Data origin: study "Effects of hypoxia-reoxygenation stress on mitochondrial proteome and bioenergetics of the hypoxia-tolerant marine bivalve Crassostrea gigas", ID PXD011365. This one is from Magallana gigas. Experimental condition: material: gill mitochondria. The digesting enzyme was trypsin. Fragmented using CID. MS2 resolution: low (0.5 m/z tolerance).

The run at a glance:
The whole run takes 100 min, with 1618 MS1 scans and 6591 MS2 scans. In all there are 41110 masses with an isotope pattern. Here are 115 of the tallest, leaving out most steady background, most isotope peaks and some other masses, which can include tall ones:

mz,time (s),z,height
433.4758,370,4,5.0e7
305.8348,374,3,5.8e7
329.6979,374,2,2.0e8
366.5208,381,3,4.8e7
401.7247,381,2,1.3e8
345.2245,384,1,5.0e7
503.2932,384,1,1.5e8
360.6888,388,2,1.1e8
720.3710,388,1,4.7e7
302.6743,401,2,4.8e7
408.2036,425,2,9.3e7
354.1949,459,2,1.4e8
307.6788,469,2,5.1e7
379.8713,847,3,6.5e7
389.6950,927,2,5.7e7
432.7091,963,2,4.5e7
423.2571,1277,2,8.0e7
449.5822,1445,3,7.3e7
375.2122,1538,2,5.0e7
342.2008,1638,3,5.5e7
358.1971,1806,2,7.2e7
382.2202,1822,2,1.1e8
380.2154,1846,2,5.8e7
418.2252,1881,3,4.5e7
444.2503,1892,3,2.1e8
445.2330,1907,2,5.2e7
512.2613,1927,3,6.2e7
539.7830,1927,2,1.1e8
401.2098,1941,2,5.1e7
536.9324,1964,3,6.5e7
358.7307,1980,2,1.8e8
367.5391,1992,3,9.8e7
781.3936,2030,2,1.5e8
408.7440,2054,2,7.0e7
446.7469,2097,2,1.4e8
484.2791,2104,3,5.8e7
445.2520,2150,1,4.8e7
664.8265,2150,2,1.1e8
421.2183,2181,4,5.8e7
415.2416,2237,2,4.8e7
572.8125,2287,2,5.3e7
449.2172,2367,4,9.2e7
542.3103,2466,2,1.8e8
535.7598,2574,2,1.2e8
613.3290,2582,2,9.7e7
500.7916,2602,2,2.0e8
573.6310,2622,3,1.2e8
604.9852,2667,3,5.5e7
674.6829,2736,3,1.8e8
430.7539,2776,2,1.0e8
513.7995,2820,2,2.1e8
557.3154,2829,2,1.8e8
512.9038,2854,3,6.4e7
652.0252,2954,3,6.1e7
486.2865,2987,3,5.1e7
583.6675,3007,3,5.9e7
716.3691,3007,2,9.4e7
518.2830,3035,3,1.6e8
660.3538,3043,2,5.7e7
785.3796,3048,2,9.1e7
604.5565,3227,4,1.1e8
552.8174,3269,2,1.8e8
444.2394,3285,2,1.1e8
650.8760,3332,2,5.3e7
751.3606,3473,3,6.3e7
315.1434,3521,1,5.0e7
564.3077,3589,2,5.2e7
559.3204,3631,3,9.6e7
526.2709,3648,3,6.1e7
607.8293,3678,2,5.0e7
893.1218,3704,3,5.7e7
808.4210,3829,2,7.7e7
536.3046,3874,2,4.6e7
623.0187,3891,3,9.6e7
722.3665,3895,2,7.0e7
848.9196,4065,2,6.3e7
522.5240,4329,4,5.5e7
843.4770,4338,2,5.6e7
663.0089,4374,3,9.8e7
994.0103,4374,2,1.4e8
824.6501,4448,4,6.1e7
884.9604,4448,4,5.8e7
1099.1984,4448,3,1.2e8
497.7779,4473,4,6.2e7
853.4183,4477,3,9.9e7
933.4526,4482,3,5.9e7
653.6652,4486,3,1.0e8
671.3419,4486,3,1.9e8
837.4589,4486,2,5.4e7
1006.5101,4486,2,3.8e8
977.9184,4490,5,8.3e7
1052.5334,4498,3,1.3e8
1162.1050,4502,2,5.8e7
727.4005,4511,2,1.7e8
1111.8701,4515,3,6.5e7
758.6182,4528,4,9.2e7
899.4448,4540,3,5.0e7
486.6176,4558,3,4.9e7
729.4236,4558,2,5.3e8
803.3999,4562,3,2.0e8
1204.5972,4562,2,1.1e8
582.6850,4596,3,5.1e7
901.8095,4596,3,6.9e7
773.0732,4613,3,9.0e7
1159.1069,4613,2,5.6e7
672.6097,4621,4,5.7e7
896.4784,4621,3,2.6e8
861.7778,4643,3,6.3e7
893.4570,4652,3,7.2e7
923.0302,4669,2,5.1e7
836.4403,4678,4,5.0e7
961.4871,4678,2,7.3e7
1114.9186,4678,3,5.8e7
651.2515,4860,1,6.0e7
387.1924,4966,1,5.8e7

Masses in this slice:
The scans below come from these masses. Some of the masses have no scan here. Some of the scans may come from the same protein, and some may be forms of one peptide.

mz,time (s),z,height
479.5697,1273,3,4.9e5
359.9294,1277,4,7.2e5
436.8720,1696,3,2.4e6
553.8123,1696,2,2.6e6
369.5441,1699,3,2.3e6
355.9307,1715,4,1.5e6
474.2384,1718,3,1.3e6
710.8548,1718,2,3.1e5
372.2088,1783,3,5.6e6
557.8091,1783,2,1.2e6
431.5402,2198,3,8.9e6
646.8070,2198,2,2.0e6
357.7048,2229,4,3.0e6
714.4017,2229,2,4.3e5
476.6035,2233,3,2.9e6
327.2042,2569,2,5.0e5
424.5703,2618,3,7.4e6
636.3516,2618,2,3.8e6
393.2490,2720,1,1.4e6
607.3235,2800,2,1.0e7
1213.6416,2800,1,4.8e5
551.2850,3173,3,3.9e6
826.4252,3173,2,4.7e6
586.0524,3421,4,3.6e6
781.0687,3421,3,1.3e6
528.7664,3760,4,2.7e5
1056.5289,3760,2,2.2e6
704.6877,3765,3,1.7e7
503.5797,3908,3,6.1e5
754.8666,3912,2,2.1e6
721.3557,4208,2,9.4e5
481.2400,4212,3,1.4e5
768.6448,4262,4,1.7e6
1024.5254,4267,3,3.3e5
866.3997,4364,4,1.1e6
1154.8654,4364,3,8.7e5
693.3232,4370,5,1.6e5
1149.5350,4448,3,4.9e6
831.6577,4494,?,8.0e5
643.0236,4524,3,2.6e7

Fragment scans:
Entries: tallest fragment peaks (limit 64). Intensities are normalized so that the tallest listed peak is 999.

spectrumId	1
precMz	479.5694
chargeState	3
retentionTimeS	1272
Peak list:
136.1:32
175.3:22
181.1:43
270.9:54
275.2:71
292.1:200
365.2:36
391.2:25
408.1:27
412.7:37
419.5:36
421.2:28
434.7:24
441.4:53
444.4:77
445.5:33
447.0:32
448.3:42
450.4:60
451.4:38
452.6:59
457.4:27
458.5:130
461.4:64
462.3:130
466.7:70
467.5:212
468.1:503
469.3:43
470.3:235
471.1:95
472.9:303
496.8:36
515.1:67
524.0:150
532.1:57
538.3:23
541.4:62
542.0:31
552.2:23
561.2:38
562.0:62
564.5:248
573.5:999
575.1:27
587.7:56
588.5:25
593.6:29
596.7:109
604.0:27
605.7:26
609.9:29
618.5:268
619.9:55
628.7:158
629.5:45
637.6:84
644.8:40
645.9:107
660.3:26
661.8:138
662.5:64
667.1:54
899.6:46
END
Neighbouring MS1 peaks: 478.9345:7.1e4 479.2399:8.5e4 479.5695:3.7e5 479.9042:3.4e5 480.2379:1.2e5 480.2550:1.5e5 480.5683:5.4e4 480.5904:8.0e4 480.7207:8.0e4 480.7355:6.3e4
Match: YQVM[Oxidation]PFDHQKK [98%]
Peaks accounted for: 292.1 [b2], 391.2 [b3], 450.4 [y7^2], 524.0 [y8^2], 538.3 [b4], 564.5 [y9-H2O^2], 573.5 [y9^2], 628.7 [y10-H2O^2 or y10-NH3^2], 637.6 [y10^2], 645.9 [b10^2], 899.6 [y7]

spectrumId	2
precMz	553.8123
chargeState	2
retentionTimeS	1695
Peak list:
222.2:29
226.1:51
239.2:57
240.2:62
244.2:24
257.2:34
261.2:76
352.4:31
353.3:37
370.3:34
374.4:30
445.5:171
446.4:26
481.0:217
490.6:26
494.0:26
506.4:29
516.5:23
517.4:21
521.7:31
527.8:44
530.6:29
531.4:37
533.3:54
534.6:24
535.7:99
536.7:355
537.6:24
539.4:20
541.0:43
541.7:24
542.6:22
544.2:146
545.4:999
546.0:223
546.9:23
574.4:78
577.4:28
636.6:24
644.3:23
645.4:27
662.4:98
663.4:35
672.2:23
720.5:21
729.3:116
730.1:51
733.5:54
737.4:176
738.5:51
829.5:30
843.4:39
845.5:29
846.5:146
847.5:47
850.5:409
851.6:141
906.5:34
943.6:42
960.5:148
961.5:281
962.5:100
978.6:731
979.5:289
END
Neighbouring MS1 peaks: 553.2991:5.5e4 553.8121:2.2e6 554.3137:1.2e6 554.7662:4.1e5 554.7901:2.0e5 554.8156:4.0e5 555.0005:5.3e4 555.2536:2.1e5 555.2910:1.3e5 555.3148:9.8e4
Match: KQLYEALNK [99%]
Peaks accounted for: 239.2 [b2-H2O], 240.2 [b2-NH3], 244.2 [y2-NH3], 257.2 [b2], 261.2 [y2], 352.4 [b3-H2O], 353.3 [b3-NH3], 370.3 [b3], 374.4 [y3], 445.5 [y4], 446.4 [y4 13C], 481.0 [b8^2 or y8-H2O^2], 533.3 [b4], 574.4 [y5], 644.3 [b5-H2O], 645.4 [b5-NH3], 662.4 [b5], 663.4 [b5 13C], 720.5 [y6-NH3], 733.5 [b6], 737.4 [y6], 738.5 [y6 13C], 829.5 [b7-NH3], 846.5 [b7], 847.5 [b7 13C], 850.5 [y7], 851.6 [y7 13C], 943.6 [b8-NH3], 960.5 [b8], 961.5 [y8-NH3], 962.5 [y8-NH3 13C], 978.6 [y8], 979.5 [y8 13C]

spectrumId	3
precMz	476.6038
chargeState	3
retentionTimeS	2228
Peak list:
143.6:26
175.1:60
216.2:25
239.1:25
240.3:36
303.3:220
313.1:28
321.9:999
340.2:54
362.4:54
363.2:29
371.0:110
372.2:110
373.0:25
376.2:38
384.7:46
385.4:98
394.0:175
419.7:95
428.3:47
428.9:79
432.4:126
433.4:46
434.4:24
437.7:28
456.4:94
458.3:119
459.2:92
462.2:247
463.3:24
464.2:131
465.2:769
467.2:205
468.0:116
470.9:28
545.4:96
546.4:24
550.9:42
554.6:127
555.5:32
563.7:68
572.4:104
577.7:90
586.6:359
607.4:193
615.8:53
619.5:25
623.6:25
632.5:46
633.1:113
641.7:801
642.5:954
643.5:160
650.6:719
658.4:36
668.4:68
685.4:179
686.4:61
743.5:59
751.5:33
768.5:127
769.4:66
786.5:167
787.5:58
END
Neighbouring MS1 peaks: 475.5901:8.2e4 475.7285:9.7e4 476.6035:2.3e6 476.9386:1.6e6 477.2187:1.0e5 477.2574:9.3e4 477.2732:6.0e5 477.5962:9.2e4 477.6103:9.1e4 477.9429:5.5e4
Match: KQWELTPLEKR [99%]
Peaks accounted for: 175.1 [y1], 303.3 [y2], 321.9 [y5^2], 394.0 [b6^2], 428.9 [y7^2], 432.4 [y3], 433.4 [y3 13C], 545.4 [y4], 546.4 [y4 13C], 554.6 [b9-H2O^2], 572.4 [b4], 586.6 [y9^2], 642.5 [y5], 643.5 [y5 13C], 650.6 [y10^2], 685.4 [b5], 686.4 [b5 13C], 743.5 [y6], 768.5 [b6-H2O], 769.4 [b6-H2O 13C], 786.5 [b6], 787.5 [b6 13C]

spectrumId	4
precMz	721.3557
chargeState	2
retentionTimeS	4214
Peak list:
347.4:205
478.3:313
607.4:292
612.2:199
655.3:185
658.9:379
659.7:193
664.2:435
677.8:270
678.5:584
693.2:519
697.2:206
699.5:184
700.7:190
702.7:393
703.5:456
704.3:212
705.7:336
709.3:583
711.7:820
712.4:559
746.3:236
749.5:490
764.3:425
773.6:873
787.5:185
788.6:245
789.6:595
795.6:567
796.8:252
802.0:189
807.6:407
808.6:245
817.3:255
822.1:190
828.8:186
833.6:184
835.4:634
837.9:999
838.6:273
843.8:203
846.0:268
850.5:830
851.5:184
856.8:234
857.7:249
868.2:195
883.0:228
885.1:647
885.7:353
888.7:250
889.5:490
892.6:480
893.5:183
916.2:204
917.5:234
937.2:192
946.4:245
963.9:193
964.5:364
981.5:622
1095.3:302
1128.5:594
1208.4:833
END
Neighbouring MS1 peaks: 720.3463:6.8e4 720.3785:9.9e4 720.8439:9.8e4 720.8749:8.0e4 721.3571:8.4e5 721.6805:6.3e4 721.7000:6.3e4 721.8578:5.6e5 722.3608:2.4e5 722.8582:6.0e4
Match: AEIFMTAAEMISK [99%]
Peaks accounted for: 347.4 [y3], 478.3 [y4], 607.4 [y5], 678.5 [y6], 693.2 [b6], 746.3 [b7-H2O], 749.5 [y7], 764.3 [b7], 817.3 [b8-H2O], 835.4 [b8], 850.5 [y8], 851.5 [y8 13C], 946.4 [b9-H2O], 964.5 [b9], 981.5 [y9], 1128.5 [y10], 1208.4 [b11]

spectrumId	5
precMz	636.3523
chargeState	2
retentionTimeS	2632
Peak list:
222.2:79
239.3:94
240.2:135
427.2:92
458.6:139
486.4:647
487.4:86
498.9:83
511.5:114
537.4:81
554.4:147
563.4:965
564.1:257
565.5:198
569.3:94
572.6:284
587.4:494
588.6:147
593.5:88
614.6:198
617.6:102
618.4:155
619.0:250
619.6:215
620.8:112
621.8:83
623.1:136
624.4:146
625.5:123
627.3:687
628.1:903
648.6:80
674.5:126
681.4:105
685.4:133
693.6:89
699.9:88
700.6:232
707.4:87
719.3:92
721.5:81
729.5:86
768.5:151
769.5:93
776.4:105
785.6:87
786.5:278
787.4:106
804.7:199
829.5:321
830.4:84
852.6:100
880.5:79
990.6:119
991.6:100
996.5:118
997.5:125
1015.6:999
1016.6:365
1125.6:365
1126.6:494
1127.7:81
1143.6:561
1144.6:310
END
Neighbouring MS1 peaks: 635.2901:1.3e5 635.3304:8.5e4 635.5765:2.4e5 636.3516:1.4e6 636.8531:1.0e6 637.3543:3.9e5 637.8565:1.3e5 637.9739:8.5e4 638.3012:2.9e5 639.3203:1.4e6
Relative to scan 3, the neutral mass is about 156.10 Da lighter. The peaks in common include scan 3's b5 and b6. Moved by the same mass: that scan's y5 to 486.4 (y4 here), y6 to 587.4 (y5 here).
Match: KQWELTPLEK [99%]
Peaks accounted for: 239.3 [b2-H2O], 240.2 [b2-NH3], 486.4 [y4], 487.4 [y4 13C], 554.4 [b4-H2O], 563.4 [b9^2 or y9-H2O^2], 569.3 [y5-H2O], 587.4 [y5], 588.6 [y5 13C], 627.3 [prec-H2O^2], 685.4 [b5], 700.6 [y6], 768.5 [b6-H2O], 786.5 [b6], 787.4 [b6 13C], 829.5 [y7], 830.4 [y7 13C], 996.5 [b8], 1015.6 [y8], 1016.6 [y8 13C], 1125.6 [b9], 1143.6 [y9], 1144.6 [y9 13C]

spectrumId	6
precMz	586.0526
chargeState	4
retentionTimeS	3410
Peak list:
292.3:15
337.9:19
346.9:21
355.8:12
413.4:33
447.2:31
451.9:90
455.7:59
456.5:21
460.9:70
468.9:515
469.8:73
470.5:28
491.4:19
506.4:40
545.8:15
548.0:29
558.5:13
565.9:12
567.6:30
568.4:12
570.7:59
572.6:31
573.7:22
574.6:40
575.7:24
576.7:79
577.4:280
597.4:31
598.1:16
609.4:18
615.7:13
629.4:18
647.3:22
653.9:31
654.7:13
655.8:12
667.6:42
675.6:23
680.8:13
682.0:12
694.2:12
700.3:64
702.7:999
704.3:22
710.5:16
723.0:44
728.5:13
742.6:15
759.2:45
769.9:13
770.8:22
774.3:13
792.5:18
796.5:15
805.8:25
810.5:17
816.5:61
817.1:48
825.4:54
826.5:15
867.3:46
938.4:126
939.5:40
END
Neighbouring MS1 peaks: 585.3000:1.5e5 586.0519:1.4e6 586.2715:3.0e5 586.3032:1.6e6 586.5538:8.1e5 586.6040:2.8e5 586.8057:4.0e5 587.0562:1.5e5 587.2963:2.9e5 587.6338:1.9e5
Match: YKDTTTDIPIVIGDEEFRTK [99%]
Peaks accounted for: 468.9 [y12^3], 597.4 [y10^2], 653.9 [y11^2], 702.7 [y12^2], 816.5 [y14^2], 825.4 [b7], 826.5 [b7 13C], 938.4 [b8], 939.5 [b8 13C]

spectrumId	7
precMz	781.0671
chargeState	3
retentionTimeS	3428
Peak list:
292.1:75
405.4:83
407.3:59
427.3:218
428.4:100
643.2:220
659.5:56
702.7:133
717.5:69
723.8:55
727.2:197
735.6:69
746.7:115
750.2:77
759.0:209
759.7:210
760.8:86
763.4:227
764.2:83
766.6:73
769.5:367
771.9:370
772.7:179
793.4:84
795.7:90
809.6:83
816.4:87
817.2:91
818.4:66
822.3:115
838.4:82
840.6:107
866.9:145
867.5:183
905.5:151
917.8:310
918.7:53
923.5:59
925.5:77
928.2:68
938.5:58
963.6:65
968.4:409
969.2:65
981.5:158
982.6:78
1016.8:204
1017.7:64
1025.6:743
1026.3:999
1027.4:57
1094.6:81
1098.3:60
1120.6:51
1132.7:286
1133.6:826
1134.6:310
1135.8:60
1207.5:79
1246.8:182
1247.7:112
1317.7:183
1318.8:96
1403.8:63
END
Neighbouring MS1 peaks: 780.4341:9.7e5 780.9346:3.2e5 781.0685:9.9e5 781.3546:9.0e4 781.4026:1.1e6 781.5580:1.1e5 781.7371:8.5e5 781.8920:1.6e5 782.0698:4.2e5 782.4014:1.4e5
Same neutral mass as scan 6, in a different charge state and at about the same time. Recurring here: that scan's b8, y12^2 and y14^2.
Match: YKDTTTDIPIVIGDEEFRTK [99%]
Peaks accounted for: 292.1 [b2], 405.4 [y6^2], 407.3 [b3], 702.7 [y12^2], 759.0 [y13^2], 809.6 [y6], 816.4 [y14^2], 866.9 [y15^2], 917.8 [y16^2], 938.5 [b8], 963.6 [y8-H2O], 968.4 [y17^2], 981.5 [y8], 982.6 [y8 13C], 1025.6 [y18^2], 1094.6 [y9], 1098.3 [b19^2], 1403.8 [y12]

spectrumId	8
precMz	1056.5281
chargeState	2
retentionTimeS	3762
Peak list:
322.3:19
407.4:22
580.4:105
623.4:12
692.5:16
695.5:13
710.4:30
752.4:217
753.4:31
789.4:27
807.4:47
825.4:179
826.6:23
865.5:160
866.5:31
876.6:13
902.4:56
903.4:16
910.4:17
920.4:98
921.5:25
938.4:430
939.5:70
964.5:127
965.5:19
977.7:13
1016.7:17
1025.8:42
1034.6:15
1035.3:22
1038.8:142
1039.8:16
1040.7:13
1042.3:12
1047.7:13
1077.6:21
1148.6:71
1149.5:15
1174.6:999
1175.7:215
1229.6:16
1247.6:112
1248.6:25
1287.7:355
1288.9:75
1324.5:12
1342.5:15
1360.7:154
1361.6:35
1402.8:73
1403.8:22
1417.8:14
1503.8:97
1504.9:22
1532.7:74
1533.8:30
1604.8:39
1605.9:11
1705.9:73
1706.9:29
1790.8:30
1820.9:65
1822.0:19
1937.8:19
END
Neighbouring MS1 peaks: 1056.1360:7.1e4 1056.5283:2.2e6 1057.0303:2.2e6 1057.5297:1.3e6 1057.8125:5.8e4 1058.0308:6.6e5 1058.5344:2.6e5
Compared with scan 7, the neutral mass is about 229.14 Da lighter. Shared peaks include that scan's b3 and b8. Shifted by that mass: that scan's y6 to 580.4 (y4 here), y8 to 752.4 (y6 here), y9 to 865.5 (y7 here), y12 to 1174.6 (y10 here).
Match: YKDTTTDIPIVIGDEEFR [99%]
Peaks accounted for: 322.3 [y2], 407.4 [b3], 580.4 [y4], 710.4 [b6], 752.4 [y6], 753.4 [y6 13C], 807.4 [b7-H2O], 825.4 [b7], 826.6 [b7 13C], 865.5 [y7], 866.5 [y7 13C], 920.4 [b8-H2O], 938.4 [b8], 939.5 [b8 13C], 964.5 [y8], 965.5 [y8 13C], 1077.6 [y9], 1148.6 [b10], 1149.5 [b10 13C], 1174.6 [y10], 1175.7 [y10 13C], 1229.6 [b11-H2O], 1247.6 [b11], 1248.6 [b11 13C], 1287.7 [y11], 1288.9 [y11 13C], 1360.7 [b12], 1361.6 [b12 13C], 1402.8 [y12], 1403.8 [y12 13C], 1417.8 [b13], 1503.8 [y13], 1532.7 [b14], 1533.8 [b14 13C], 1604.8 [y14], 1605.9 [y14 13C], 1705.9 [y15], 1706.9 [y15 13C], 1790.8 [b16], 1820.9 [y16], 1822.0 [y16 13C]

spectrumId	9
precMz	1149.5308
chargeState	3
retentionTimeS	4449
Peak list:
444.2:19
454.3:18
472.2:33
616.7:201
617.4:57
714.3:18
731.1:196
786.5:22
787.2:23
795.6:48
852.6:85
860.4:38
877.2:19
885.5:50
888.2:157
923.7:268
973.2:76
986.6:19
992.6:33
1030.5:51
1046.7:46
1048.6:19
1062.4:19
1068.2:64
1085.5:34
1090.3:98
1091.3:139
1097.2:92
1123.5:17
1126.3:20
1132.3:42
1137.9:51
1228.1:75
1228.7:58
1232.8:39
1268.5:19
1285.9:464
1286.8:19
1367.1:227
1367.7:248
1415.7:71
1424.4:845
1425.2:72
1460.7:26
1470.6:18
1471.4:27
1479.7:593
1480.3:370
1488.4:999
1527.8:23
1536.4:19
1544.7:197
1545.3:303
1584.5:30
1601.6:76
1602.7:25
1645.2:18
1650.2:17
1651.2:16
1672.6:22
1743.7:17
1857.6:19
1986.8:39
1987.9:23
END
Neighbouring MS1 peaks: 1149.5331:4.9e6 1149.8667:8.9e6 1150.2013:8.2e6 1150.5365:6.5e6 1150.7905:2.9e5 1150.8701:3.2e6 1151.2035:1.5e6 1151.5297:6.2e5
Match: ASSLIQNYDFESFVAANEPMPSYGPDSPERK [99%]
Peaks accounted for: 472.2 [b5], 616.7 [y11^2], 731.1 [y6], 852.6 [y15^2], 860.4 [b8-NH3], 885.5 [y8], 888.2 [y16^2], 923.7 [y17^2], 1046.7 [y19^2], 1090.3 [y20^2], 1091.3 [y29-NH3^3 or y29-H2O^3], 1097.2 [y29^3], 1228.1 [y22^2], 1268.5 [b11], 1285.9 [y23^2], 1367.1 [y24^2], 1424.4 [y25^2], 1460.7 [y13], 1488.4 [y26^2], 1544.7 [y27^2], 1584.5 [b14-NH3], 1601.6 [b14], 1602.7 [b14 13C], 1672.6 [b15], 1743.7 [b16], 1986.8 [b18], 1987.9 [b18 13C]

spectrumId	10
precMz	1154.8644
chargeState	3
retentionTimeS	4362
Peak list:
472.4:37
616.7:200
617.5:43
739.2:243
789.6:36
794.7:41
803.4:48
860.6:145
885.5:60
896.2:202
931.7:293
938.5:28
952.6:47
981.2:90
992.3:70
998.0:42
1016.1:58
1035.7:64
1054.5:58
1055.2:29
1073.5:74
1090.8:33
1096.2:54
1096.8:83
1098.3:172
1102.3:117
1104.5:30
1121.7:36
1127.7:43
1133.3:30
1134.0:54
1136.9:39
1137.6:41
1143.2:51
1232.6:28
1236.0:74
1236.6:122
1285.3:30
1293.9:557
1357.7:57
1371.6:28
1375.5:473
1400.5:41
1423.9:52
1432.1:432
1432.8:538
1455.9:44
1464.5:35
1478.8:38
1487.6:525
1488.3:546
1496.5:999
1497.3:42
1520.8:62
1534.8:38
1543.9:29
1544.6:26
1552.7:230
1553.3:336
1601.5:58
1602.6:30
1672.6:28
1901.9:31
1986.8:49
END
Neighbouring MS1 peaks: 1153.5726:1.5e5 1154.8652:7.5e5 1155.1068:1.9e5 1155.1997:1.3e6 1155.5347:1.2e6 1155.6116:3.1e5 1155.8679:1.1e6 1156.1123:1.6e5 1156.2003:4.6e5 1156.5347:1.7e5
Against scan 9, this peptide measures about 16.00 Da heavier. The peaks in common include that scan's b5, b18 and y8. Moved by the same mass, divided by the ion's charge: scan 9's y15^2 to 860.6, y16^2 to 896.2, y17^2 to 931.7, y19^2 to 1054.5, y20^2 to 1098.3.
Match: ASSLIQNYDFESFVAANEPM[Oxidation]PSYGPDSPERK [99%]
Peaks accounted for: 472.4 [b5], 616.7 [y11^2 or y5], 739.2 [y13^2], 803.4 [y14^2], 860.6 [y15^2], 885.5 [y8], 896.2 [y16^2], 931.7 [y17^2], 981.2 [y18^2], 998.0 [y26^3], 1035.7 [y27^3], 1054.5 [y19^2], 1098.3 [y20^2], 1102.3 [y29^3], 1121.7 [b10-H2O], 1232.6 [y11], 1236.0 [y22^2], 1293.9 [y23^2], 1357.7 [b25-H2O^2], 1375.5 [y24^2], 1432.1 [y25^2], 1496.5 [y26^2], 1552.7 [y27^2], 1986.8 [b18]

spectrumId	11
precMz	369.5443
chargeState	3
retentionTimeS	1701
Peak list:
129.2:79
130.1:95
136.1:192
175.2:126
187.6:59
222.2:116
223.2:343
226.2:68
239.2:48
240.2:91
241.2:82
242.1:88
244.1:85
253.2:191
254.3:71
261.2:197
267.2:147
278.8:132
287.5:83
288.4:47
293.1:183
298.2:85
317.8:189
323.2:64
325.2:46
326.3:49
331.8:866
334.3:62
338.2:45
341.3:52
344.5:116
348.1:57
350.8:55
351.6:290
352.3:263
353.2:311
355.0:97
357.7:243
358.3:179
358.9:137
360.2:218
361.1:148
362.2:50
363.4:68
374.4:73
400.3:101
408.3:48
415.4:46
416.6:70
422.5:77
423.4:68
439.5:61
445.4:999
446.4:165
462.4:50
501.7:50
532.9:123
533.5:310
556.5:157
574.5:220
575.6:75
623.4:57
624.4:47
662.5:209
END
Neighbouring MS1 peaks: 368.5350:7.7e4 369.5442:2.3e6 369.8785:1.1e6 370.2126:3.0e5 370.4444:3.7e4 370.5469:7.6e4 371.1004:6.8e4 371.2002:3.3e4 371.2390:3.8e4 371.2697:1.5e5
The same neutral mass as scan 2, at another charge and at about the same time. The peaks in common include scan 2's b4, b5, y2, y3, y4 and y5.
Match: KQLYEALNK [99%]
Peaks accounted for: 136.1 [immonium Y], 223.2 [y4^2], 240.2 [b2-NH3], 261.2 [y2], 267.2 [b4^2], 331.8 [b5^2], 353.2 [b3-NH3], 374.4 [y3], 445.4 [y4], 446.4 [y4 13C], 533.5 [b4], 574.5 [y5], 575.6 [y5 13C], 662.5 [b5]

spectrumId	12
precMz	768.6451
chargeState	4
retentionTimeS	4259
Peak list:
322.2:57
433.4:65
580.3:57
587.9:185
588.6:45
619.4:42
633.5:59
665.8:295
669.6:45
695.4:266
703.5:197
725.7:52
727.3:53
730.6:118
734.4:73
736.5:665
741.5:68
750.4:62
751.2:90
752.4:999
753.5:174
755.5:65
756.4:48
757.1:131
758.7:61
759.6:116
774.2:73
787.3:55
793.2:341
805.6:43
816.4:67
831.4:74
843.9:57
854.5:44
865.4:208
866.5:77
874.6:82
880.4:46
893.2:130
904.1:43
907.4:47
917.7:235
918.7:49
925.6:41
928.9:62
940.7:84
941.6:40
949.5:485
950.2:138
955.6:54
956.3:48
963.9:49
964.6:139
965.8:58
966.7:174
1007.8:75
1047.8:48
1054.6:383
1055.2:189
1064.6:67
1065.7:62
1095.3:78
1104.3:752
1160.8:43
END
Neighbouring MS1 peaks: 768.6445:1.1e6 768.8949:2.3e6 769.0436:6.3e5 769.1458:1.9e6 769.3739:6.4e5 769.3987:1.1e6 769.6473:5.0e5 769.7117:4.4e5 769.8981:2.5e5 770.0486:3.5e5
Relative to scan 8, this peptide measures about 959.51 Da heavier. Recurring here: that scan's y2, y4, y6, y7 and y8.
Match: QLYEALNKYKDTTTDIPIVIGDEEFR [90%]
Peaks accounted for: 322.2 [y2], 580.3 [y4], 587.9 [y10^2], 665.8 [b17^3], 695.4 [y5], 703.5 [b18^3], 736.5 [b19^3], 752.4 [y6], 753.5 [y6 13C], 793.2 [b21^3], 865.4 [y7], 866.5 [y7 13C], 874.6 [b23^3], 893.2 [b15^2], 917.7 [b24^3], 940.7 [b16-H2O^2], 949.5 [b16^2], 964.6 [y8], 965.8 [y8 13C], 1054.6 [b18^2], 1104.3 [b19^2], 1160.8 [b20^2]

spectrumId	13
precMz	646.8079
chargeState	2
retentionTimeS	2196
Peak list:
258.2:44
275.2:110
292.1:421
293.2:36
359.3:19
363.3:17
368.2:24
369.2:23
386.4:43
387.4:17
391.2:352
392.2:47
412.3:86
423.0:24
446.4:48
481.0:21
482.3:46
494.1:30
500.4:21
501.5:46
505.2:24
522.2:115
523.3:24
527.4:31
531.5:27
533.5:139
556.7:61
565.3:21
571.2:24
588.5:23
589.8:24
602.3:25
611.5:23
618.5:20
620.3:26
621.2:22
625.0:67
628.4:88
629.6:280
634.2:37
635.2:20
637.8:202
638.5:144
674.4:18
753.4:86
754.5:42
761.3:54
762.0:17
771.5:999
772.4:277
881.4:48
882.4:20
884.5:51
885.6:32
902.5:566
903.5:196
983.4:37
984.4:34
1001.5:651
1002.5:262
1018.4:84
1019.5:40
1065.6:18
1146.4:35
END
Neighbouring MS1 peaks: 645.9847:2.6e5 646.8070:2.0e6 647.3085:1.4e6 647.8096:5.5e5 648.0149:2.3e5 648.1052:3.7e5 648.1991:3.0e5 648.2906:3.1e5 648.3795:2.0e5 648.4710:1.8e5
Match: YQVMPFDHQK [99%]
Peaks accounted for: 258.2 [y2-NH3], 275.2 [y2], 292.1 [b2], 363.3 [a3], 391.2 [b3], 392.2 [b3 13C], 412.3 [y3], 494.1 [a4], 505.2 [b4-NH3], 522.2 [b4], 523.3 [b4 13C], 527.4 [y4], 602.3 [b5-NH3], 637.8 [prec-H2O^2], 753.4 [y6-H2O], 754.5 [y6-H2O 13C], 771.5 [y6], 772.4 [y6 13C], 881.4 [b7], 882.4 [b7 13C], 884.5 [y7-H2O], 885.6 [y7-H2O 13C], 902.5 [y7], 903.5 [y7 13C], 983.4 [y8-H2O], 1001.5 [y8], 1002.5 [y8 13C], 1018.4 [b8], 1019.5 [b8 13C], 1146.4 [b9]

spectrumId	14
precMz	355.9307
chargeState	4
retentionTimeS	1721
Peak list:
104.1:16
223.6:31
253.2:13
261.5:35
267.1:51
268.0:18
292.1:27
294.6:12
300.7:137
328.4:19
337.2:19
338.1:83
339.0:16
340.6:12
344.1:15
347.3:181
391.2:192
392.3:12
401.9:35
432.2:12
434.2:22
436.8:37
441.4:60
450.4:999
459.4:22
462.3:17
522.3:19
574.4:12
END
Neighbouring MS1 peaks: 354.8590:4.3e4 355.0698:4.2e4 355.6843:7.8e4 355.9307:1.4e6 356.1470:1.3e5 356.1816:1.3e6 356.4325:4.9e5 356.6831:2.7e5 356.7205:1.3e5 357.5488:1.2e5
Compared with scan 1, this peptide measures about 15.99 Da lighter. Shared peaks include scan 1's b2, b3 and y7^2.
Match: YQVMPFDHQKK [99%]
Peaks accounted for: 292.1 [b2], 300.7 [y7^3], 391.2 [b3], 392.3 [b3 13C], 401.9 [y6^2], 450.4 [y7^2]

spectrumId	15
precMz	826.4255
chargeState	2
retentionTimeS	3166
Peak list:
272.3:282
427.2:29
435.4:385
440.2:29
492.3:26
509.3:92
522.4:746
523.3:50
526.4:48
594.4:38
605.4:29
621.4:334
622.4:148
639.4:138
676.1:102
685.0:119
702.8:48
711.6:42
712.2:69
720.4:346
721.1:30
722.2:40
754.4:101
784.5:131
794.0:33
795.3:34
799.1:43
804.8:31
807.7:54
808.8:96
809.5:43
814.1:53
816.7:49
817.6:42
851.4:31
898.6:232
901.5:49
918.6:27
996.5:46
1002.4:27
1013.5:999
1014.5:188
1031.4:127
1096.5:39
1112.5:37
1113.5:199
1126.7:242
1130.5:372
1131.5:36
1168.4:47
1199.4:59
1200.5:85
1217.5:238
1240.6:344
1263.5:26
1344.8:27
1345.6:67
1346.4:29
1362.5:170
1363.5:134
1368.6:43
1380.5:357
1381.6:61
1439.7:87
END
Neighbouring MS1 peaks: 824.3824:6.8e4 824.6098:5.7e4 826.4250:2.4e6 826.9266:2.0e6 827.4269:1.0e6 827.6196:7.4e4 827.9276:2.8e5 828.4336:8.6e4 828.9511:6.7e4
Match: LVAQNLDNYVSYPR [99%]
Peaks accounted for: 272.3 [y2], 435.4 [y3], 509.3 [b5-NH3], 522.4 [y4], 523.3 [y4 13C], 526.4 [b5], 621.4 [y5], 639.4 [b6], 676.1 [y11-H2O^2], 685.0 [y11^2], 720.4 [y12^2], 754.4 [b7], 784.5 [y6], 898.6 [y7], 996.5 [y8-NH3], 1013.5 [y8], 1126.7 [y9], 1130.5 [b10], 1131.5 [b10 13C], 1240.6 [y10], 1368.6 [y11], 1439.7 [y12]

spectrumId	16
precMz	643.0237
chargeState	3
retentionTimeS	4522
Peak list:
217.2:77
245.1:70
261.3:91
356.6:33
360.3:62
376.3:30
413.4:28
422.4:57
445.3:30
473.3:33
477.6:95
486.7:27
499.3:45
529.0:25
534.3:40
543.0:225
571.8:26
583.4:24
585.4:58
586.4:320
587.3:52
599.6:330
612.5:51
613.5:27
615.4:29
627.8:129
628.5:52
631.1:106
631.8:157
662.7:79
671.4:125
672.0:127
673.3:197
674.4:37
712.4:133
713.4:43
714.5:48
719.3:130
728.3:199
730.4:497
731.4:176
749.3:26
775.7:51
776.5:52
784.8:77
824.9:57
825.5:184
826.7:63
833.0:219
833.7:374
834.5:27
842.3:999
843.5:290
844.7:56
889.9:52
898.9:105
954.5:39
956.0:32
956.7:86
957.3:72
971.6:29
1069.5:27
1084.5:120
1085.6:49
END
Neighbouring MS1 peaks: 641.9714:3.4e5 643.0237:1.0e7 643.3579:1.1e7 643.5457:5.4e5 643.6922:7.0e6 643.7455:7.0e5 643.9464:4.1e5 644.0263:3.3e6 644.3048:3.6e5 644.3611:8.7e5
Match: MLDILKEIQLGSPLDNK [99%]
Peaks accounted for: 217.2 [a2], 261.3 [y2], 360.3 [b3], 376.3 [y3], 445.3 [a4], 473.3 [b4], 543.0 [y10^2 or b9^2], 586.4 [y5 or b5], 599.6 [b10^2], 627.8 [b11^2], 671.4 [y12^2 or b12^2], 673.3 [y6], 674.4 [y6 13C], 712.4 [y7-H2O], 714.5 [b6], 728.3 [y13^2], 730.4 [y7], 731.4 [y7 13C], 776.5 [b14^2], 833.0 [y15-H2O^2], 842.3 [y15^2], 843.5 [y8 or b7], 898.9 [y16^2], 956.7 [b8], 971.6 [y9]

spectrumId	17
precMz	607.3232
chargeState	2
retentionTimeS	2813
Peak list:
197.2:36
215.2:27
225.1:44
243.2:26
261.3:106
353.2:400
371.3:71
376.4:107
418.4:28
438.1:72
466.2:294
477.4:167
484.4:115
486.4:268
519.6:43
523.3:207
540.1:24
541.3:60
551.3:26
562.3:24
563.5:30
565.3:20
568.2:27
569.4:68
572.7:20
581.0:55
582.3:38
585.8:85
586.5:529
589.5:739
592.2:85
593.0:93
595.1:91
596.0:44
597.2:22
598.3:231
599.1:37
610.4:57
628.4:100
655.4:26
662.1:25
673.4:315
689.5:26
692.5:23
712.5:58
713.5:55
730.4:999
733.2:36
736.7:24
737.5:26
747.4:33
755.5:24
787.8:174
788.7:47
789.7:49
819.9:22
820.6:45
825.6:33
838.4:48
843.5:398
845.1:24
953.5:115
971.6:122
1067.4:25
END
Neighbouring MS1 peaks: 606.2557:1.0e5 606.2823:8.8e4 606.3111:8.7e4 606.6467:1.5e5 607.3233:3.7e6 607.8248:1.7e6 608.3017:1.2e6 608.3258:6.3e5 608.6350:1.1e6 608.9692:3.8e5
Relative to scan 16, this peptide measures about 713.42 Da lighter. Recurring here: scan 16's y2, y3, y6, y7 and y9.
Match: EIQLGSPLDNK [99%]
Peaks accounted for: 215.2 [a2], 261.3 [y2], 353.2 [b3-H2O], 371.3 [b3], 376.4 [y3], 466.2 [b4-H2O], 477.4 [y9-H2O^2], 484.4 [b4], 486.4 [y9^2], 523.3 [b5-H2O], 541.3 [b5], 569.4 [y5-NH3], 586.5 [y5], 598.3 [prec-H2O^2], 610.4 [b6-H2O], 628.4 [b6], 655.4 [y6-H2O], 673.4 [y6], 712.5 [y7-H2O], 730.4 [y7], 820.6 [b8-H2O], 825.6 [y8-H2O], 843.5 [y8], 953.5 [b9], 971.6 [y9]

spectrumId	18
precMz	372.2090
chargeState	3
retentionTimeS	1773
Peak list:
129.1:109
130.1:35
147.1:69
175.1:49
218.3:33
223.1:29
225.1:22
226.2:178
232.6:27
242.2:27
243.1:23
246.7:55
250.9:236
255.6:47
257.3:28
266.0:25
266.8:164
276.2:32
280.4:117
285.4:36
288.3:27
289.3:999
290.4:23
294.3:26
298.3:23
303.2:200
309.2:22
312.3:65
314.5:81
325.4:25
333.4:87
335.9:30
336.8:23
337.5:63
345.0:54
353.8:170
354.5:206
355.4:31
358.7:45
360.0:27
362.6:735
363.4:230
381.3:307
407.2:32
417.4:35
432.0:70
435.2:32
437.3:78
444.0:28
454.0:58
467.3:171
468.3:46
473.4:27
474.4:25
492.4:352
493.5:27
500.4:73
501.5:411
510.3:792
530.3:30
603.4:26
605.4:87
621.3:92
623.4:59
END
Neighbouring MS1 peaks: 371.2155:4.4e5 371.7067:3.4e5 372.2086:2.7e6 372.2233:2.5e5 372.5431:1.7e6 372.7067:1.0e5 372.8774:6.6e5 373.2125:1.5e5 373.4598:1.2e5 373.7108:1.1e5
Match: IKSYIEYAK [99%]
Peaks accounted for: 129.1 [y1-H2O], 147.1 [y1], 242.2 [b2], 255.6 [y4^2], 303.2 [b5^2 or y5-H2O^2], 381.3 [y3], 492.4 [b4], 493.5 [b4 13C], 501.5 [y8^2], 510.3 [y4], 605.4 [b5], 623.4 [y5]

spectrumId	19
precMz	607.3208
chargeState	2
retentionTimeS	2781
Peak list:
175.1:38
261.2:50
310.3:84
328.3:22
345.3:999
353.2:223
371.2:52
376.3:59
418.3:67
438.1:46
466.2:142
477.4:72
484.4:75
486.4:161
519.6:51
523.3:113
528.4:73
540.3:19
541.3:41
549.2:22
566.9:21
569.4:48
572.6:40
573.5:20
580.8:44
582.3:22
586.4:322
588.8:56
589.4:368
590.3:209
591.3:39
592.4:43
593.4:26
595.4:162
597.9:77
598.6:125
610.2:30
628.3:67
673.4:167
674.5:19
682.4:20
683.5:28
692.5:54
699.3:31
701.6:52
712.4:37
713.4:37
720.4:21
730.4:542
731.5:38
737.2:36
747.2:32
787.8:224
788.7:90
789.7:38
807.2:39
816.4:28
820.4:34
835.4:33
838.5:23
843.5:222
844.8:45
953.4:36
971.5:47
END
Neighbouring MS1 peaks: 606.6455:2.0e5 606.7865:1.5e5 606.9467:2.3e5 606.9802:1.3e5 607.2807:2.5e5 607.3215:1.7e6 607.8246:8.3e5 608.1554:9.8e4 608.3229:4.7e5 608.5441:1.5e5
Same precursor as scan 17. The peaks in common include scan 17's y2, y3, y5, y6, y7, y8, y9 and y9^2.
Match: EIQLGSPLDNK [90%]
Peaks accounted for: 261.2 [y2], 353.2 [b3-H2O], 371.2 [b3], 376.3 [y3], 466.2 [b4-H2O], 484.4 [b4], 486.4 [y9^2], 523.3 [b5-H2O], 541.3 [b5], 569.4 [y5-NH3], 586.4 [y5], 598.6 [prec-H2O^2], 673.4 [y6], 674.5 [y6 13C], 712.4 [y7-H2O], 713.4 [y7-NH3], 730.4 [y7], 731.5 [y7 13C], 820.4 [b8-H2O], 838.5 [b8], 843.5 [y8], 971.5 [y9]

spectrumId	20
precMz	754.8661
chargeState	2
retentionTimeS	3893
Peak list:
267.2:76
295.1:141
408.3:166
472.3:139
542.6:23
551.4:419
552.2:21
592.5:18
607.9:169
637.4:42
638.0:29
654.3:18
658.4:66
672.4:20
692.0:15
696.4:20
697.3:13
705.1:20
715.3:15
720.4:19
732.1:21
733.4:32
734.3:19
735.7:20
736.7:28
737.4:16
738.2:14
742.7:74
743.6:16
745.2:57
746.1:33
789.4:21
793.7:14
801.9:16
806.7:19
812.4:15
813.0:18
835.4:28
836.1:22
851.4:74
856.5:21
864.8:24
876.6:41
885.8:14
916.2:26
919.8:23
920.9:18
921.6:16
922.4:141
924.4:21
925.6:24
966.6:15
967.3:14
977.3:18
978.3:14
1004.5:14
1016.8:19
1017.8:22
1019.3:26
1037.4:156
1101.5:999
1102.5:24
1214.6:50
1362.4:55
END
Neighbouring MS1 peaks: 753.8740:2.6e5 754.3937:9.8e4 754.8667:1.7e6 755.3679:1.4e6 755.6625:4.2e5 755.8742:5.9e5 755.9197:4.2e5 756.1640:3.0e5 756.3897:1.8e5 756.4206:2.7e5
Match: MYIPQSMWPEVK [99%]
Peaks accounted for: 267.2 [a2], 295.1 [b2], 408.3 [b3], 472.3 [y4], 551.4 [y9^2], 607.9 [y10^2], 658.4 [y5], 789.4 [y6], 851.4 [b7], 876.6 [y7], 1037.4 [b8], 1101.5 [y9], 1102.5 [y9 13C], 1214.6 [y10]

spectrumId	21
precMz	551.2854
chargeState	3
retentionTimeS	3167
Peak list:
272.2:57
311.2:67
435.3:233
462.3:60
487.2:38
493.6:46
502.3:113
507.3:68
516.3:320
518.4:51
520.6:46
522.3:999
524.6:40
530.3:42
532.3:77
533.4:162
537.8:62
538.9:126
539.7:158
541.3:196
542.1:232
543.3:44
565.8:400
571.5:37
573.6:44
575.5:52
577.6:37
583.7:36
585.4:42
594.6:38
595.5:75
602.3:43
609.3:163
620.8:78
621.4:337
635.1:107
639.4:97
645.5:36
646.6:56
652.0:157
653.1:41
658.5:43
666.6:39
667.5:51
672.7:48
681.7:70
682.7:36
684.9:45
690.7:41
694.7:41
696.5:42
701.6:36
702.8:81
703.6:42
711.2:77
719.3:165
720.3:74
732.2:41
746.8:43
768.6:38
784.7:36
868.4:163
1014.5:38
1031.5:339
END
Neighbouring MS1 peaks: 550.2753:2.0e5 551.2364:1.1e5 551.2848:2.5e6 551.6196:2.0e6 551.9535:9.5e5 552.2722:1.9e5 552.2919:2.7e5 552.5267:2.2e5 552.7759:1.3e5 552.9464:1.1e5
Same neutral mass as scan 15, at another charge and at about the same time. The peaks in common include scan 15's b6, y2, y3, y4, y5 and y11^2.
Match: LVAQNLDNYVSYPR [99%]
Peaks accounted for: 272.2 [y2], 435.3 [y3], 516.3 [b9^2], 522.3 [y4], 565.8 [b10^2], 609.3 [b11^2], 621.4 [y5], 639.4 [b6], 684.9 [y11^2], 868.4 [b8], 1031.5 [b9]

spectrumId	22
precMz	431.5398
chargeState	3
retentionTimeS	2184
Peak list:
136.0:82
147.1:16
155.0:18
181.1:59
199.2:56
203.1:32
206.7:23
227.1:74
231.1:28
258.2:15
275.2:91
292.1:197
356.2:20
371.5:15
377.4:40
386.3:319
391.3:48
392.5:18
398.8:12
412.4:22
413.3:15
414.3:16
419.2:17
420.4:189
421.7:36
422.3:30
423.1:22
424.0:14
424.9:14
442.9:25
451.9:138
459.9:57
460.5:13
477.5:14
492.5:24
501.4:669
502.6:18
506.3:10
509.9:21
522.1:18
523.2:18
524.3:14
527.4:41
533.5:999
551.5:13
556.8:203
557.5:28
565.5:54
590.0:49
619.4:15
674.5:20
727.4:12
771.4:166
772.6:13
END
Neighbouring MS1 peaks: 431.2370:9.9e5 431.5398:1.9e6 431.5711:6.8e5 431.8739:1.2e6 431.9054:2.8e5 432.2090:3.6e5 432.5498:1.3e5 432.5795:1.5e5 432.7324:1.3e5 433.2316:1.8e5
The same neutral mass as scan 13, in a different charge state and at about the same time. Recurring here: that scan's b2, b3, y2, y3, y4 and y6.
Match: YQVMPFDHQK [99%]
Peaks accounted for: 136.0 [immonium Y], 206.7 [y3^2], 275.2 [y2], 292.1 [b2], 386.3 [y6^2], 391.3 [b3], 412.4 [y3], 442.9 [y7-H2O^2], 451.9 [y7^2], 501.4 [y8^2], 509.9 [b8^2], 527.4 [y4], 619.4 [b5], 674.5 [y5], 771.4 [y6], 772.6 [y6 13C]

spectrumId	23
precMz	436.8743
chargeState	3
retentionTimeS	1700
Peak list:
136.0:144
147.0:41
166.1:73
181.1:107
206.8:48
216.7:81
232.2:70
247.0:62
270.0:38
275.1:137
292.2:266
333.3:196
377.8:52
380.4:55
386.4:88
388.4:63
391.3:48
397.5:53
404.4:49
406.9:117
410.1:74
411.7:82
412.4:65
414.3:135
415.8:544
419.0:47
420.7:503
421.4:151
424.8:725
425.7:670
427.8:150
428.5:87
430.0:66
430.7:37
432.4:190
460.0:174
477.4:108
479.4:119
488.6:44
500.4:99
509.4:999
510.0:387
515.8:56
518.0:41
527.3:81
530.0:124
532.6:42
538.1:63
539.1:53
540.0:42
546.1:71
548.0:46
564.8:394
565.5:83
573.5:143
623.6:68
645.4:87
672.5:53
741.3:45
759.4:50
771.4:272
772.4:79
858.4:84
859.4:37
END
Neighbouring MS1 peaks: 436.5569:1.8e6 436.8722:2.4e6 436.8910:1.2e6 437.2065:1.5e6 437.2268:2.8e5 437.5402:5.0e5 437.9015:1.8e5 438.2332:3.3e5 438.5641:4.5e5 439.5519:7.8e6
Compared with scan 13, the neutral mass is about 16.00 Da heavier. Shared peaks include scan 13's b2, b3, y2, y3, y4 and y6.
Match: YQVM[Oxidation]PFDHQK [99%]
Peaks accounted for: 136.0 [immonium Y], 147.0 [y1], 275.1 [y2], 292.2 [b2], 386.4 [y6^2], 391.3 [b3], 412.4 [y3], 460.0 [y7^2], 500.4 [y8-H2O^2], 509.4 [y8^2], 527.3 [y4], 573.5 [y9^2], 771.4 [y6], 772.4 [y6 13C]

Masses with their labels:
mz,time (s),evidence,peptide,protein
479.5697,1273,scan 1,YQVM[Oxidation]PFDHQKK,Multifunctional fusion protein (K1RGD1)
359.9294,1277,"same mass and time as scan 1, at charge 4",YQVM[Oxidation]PFDHQKK,Multifunctional fusion protein (K1RGD1)
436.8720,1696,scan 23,YQVM[Oxidation]PFDHQK,Multifunctional fusion protein (K1RGD1)
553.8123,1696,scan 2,KQLYEALNK,Multifunctional fusion protein (K1RGD1)
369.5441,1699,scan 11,KQLYEALNK,Multifunctional fusion protein (K1RGD1)
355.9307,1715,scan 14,YQVMPFDHQKK,Multifunctional fusion protein (K1RGD1)
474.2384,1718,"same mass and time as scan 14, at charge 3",YQVMPFDHQKK,Multifunctional fusion protein (K1RGD1)
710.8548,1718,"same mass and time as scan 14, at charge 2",YQVMPFDHQKK,Multifunctional fusion protein (K1RGD1)
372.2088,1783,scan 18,IKSYIEYAK,Multifunctional fusion protein (K1RGD1)
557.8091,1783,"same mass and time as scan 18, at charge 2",IKSYIEYAK,Multifunctional fusion protein (K1RGD1)
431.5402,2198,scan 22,YQVMPFDHQK,Multifunctional fusion protein (K1RGD1)
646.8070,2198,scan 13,YQVMPFDHQK,Multifunctional fusion protein (K1RGD1)
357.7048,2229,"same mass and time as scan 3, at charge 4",KQWELTPLEKR,Multifunctional fusion protein (K1RGD1)
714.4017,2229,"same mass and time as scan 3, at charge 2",KQWELTPLEKR,Multifunctional fusion protein (K1RGD1)
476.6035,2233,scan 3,KQWELTPLEKR,Multifunctional fusion protein (K1RGD1)
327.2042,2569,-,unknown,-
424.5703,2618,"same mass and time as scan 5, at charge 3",KQWELTPLEK,Multifunctional fusion protein (K1RGD1)
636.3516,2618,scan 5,KQWELTPLEK,Multifunctional fusion protein (K1RGD1)
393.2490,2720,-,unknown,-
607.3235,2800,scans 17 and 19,EIQLGSPLDNK,Multifunctional fusion protein (K1RGD1)
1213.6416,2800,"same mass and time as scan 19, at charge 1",EIQLGSPLDNK,Multifunctional fusion protein (K1RGD1)
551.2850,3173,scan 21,LVAQNLDNYVSYPR,Multifunctional fusion protein (K1RGD1)
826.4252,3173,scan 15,LVAQNLDNYVSYPR,Multifunctional fusion protein (K1RGD1)
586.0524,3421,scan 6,YKDTTTDIPIVIGDEEFRTK,Multifunctional fusion protein (K1RGD1)
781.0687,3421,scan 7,YKDTTTDIPIVIGDEEFRTK,Multifunctional fusion protein (K1RGD1)
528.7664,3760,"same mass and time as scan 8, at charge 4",YKDTTTDIPIVIGDEEFR,Multifunctional fusion protein (K1RGD1)
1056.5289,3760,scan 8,YKDTTTDIPIVIGDEEFR,Multifunctional fusion protein (K1RGD1)
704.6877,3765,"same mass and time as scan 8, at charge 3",YKDTTTDIPIVIGDEEFR,Multifunctional fusion protein (K1RGD1)
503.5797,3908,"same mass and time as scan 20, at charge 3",MYIPQSMWPEVK,Multifunctional fusion protein (K1RGD1)
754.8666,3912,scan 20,MYIPQSMWPEVK,Multifunctional fusion protein (K1RGD1)
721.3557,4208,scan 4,AEIFMTAAEMISK,Multifunctional fusion protein (K1RGD1)
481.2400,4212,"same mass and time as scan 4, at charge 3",AEIFMTAAEMISK,Multifunctional fusion protein (K1RGD1)
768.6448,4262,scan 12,QLYEALNKYKDTTTDIPIVIGDEEFR,Multifunctional fusion protein (K1RGD1)
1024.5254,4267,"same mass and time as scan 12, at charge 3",QLYEALNKYKDTTTDIPIVIGDEEFR,Multifunctional fusion protein (K1RGD1)
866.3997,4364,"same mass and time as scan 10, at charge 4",ASSLIQNYDFESFVAANEPM[Oxidation]PSYGPDSPERK,Multifunctional fusion protein (K1RGD1)
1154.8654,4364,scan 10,ASSLIQNYDFESFVAANEPM[Oxidation]PSYGPDSPERK,Multifunctional fusion protein (K1RGD1)
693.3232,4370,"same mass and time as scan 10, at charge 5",ASSLIQNYDFESFVAANEPM[Oxidation]PSYGPDSPERK,Multifunctional fusion protein (K1RGD1)
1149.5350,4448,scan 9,ASSLIQNYDFESFVAANEPMPSYGPDSPERK,Multifunctional fusion protein (K1RGD1)
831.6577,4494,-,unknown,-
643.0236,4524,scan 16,MLDILKEIQLGSPLDNK,Multifunctional fusion protein (K1RGD1)

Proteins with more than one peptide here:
- Scans 1, 2, 3, 4, 5, 6, 7, 8, 9, 10, 11, 12, 13, 14, 15, 16, 17, 18, 19, 20, 21, 22 and 23: 15 peptides of Multifunctional fusion protein (CGI_10003285, K1RGD1, Magallana gigas). These scans cover residues 23-81, 85-95, 119-142, 303-316, 360-371, 374-390 and 405-413 of its 568 residues.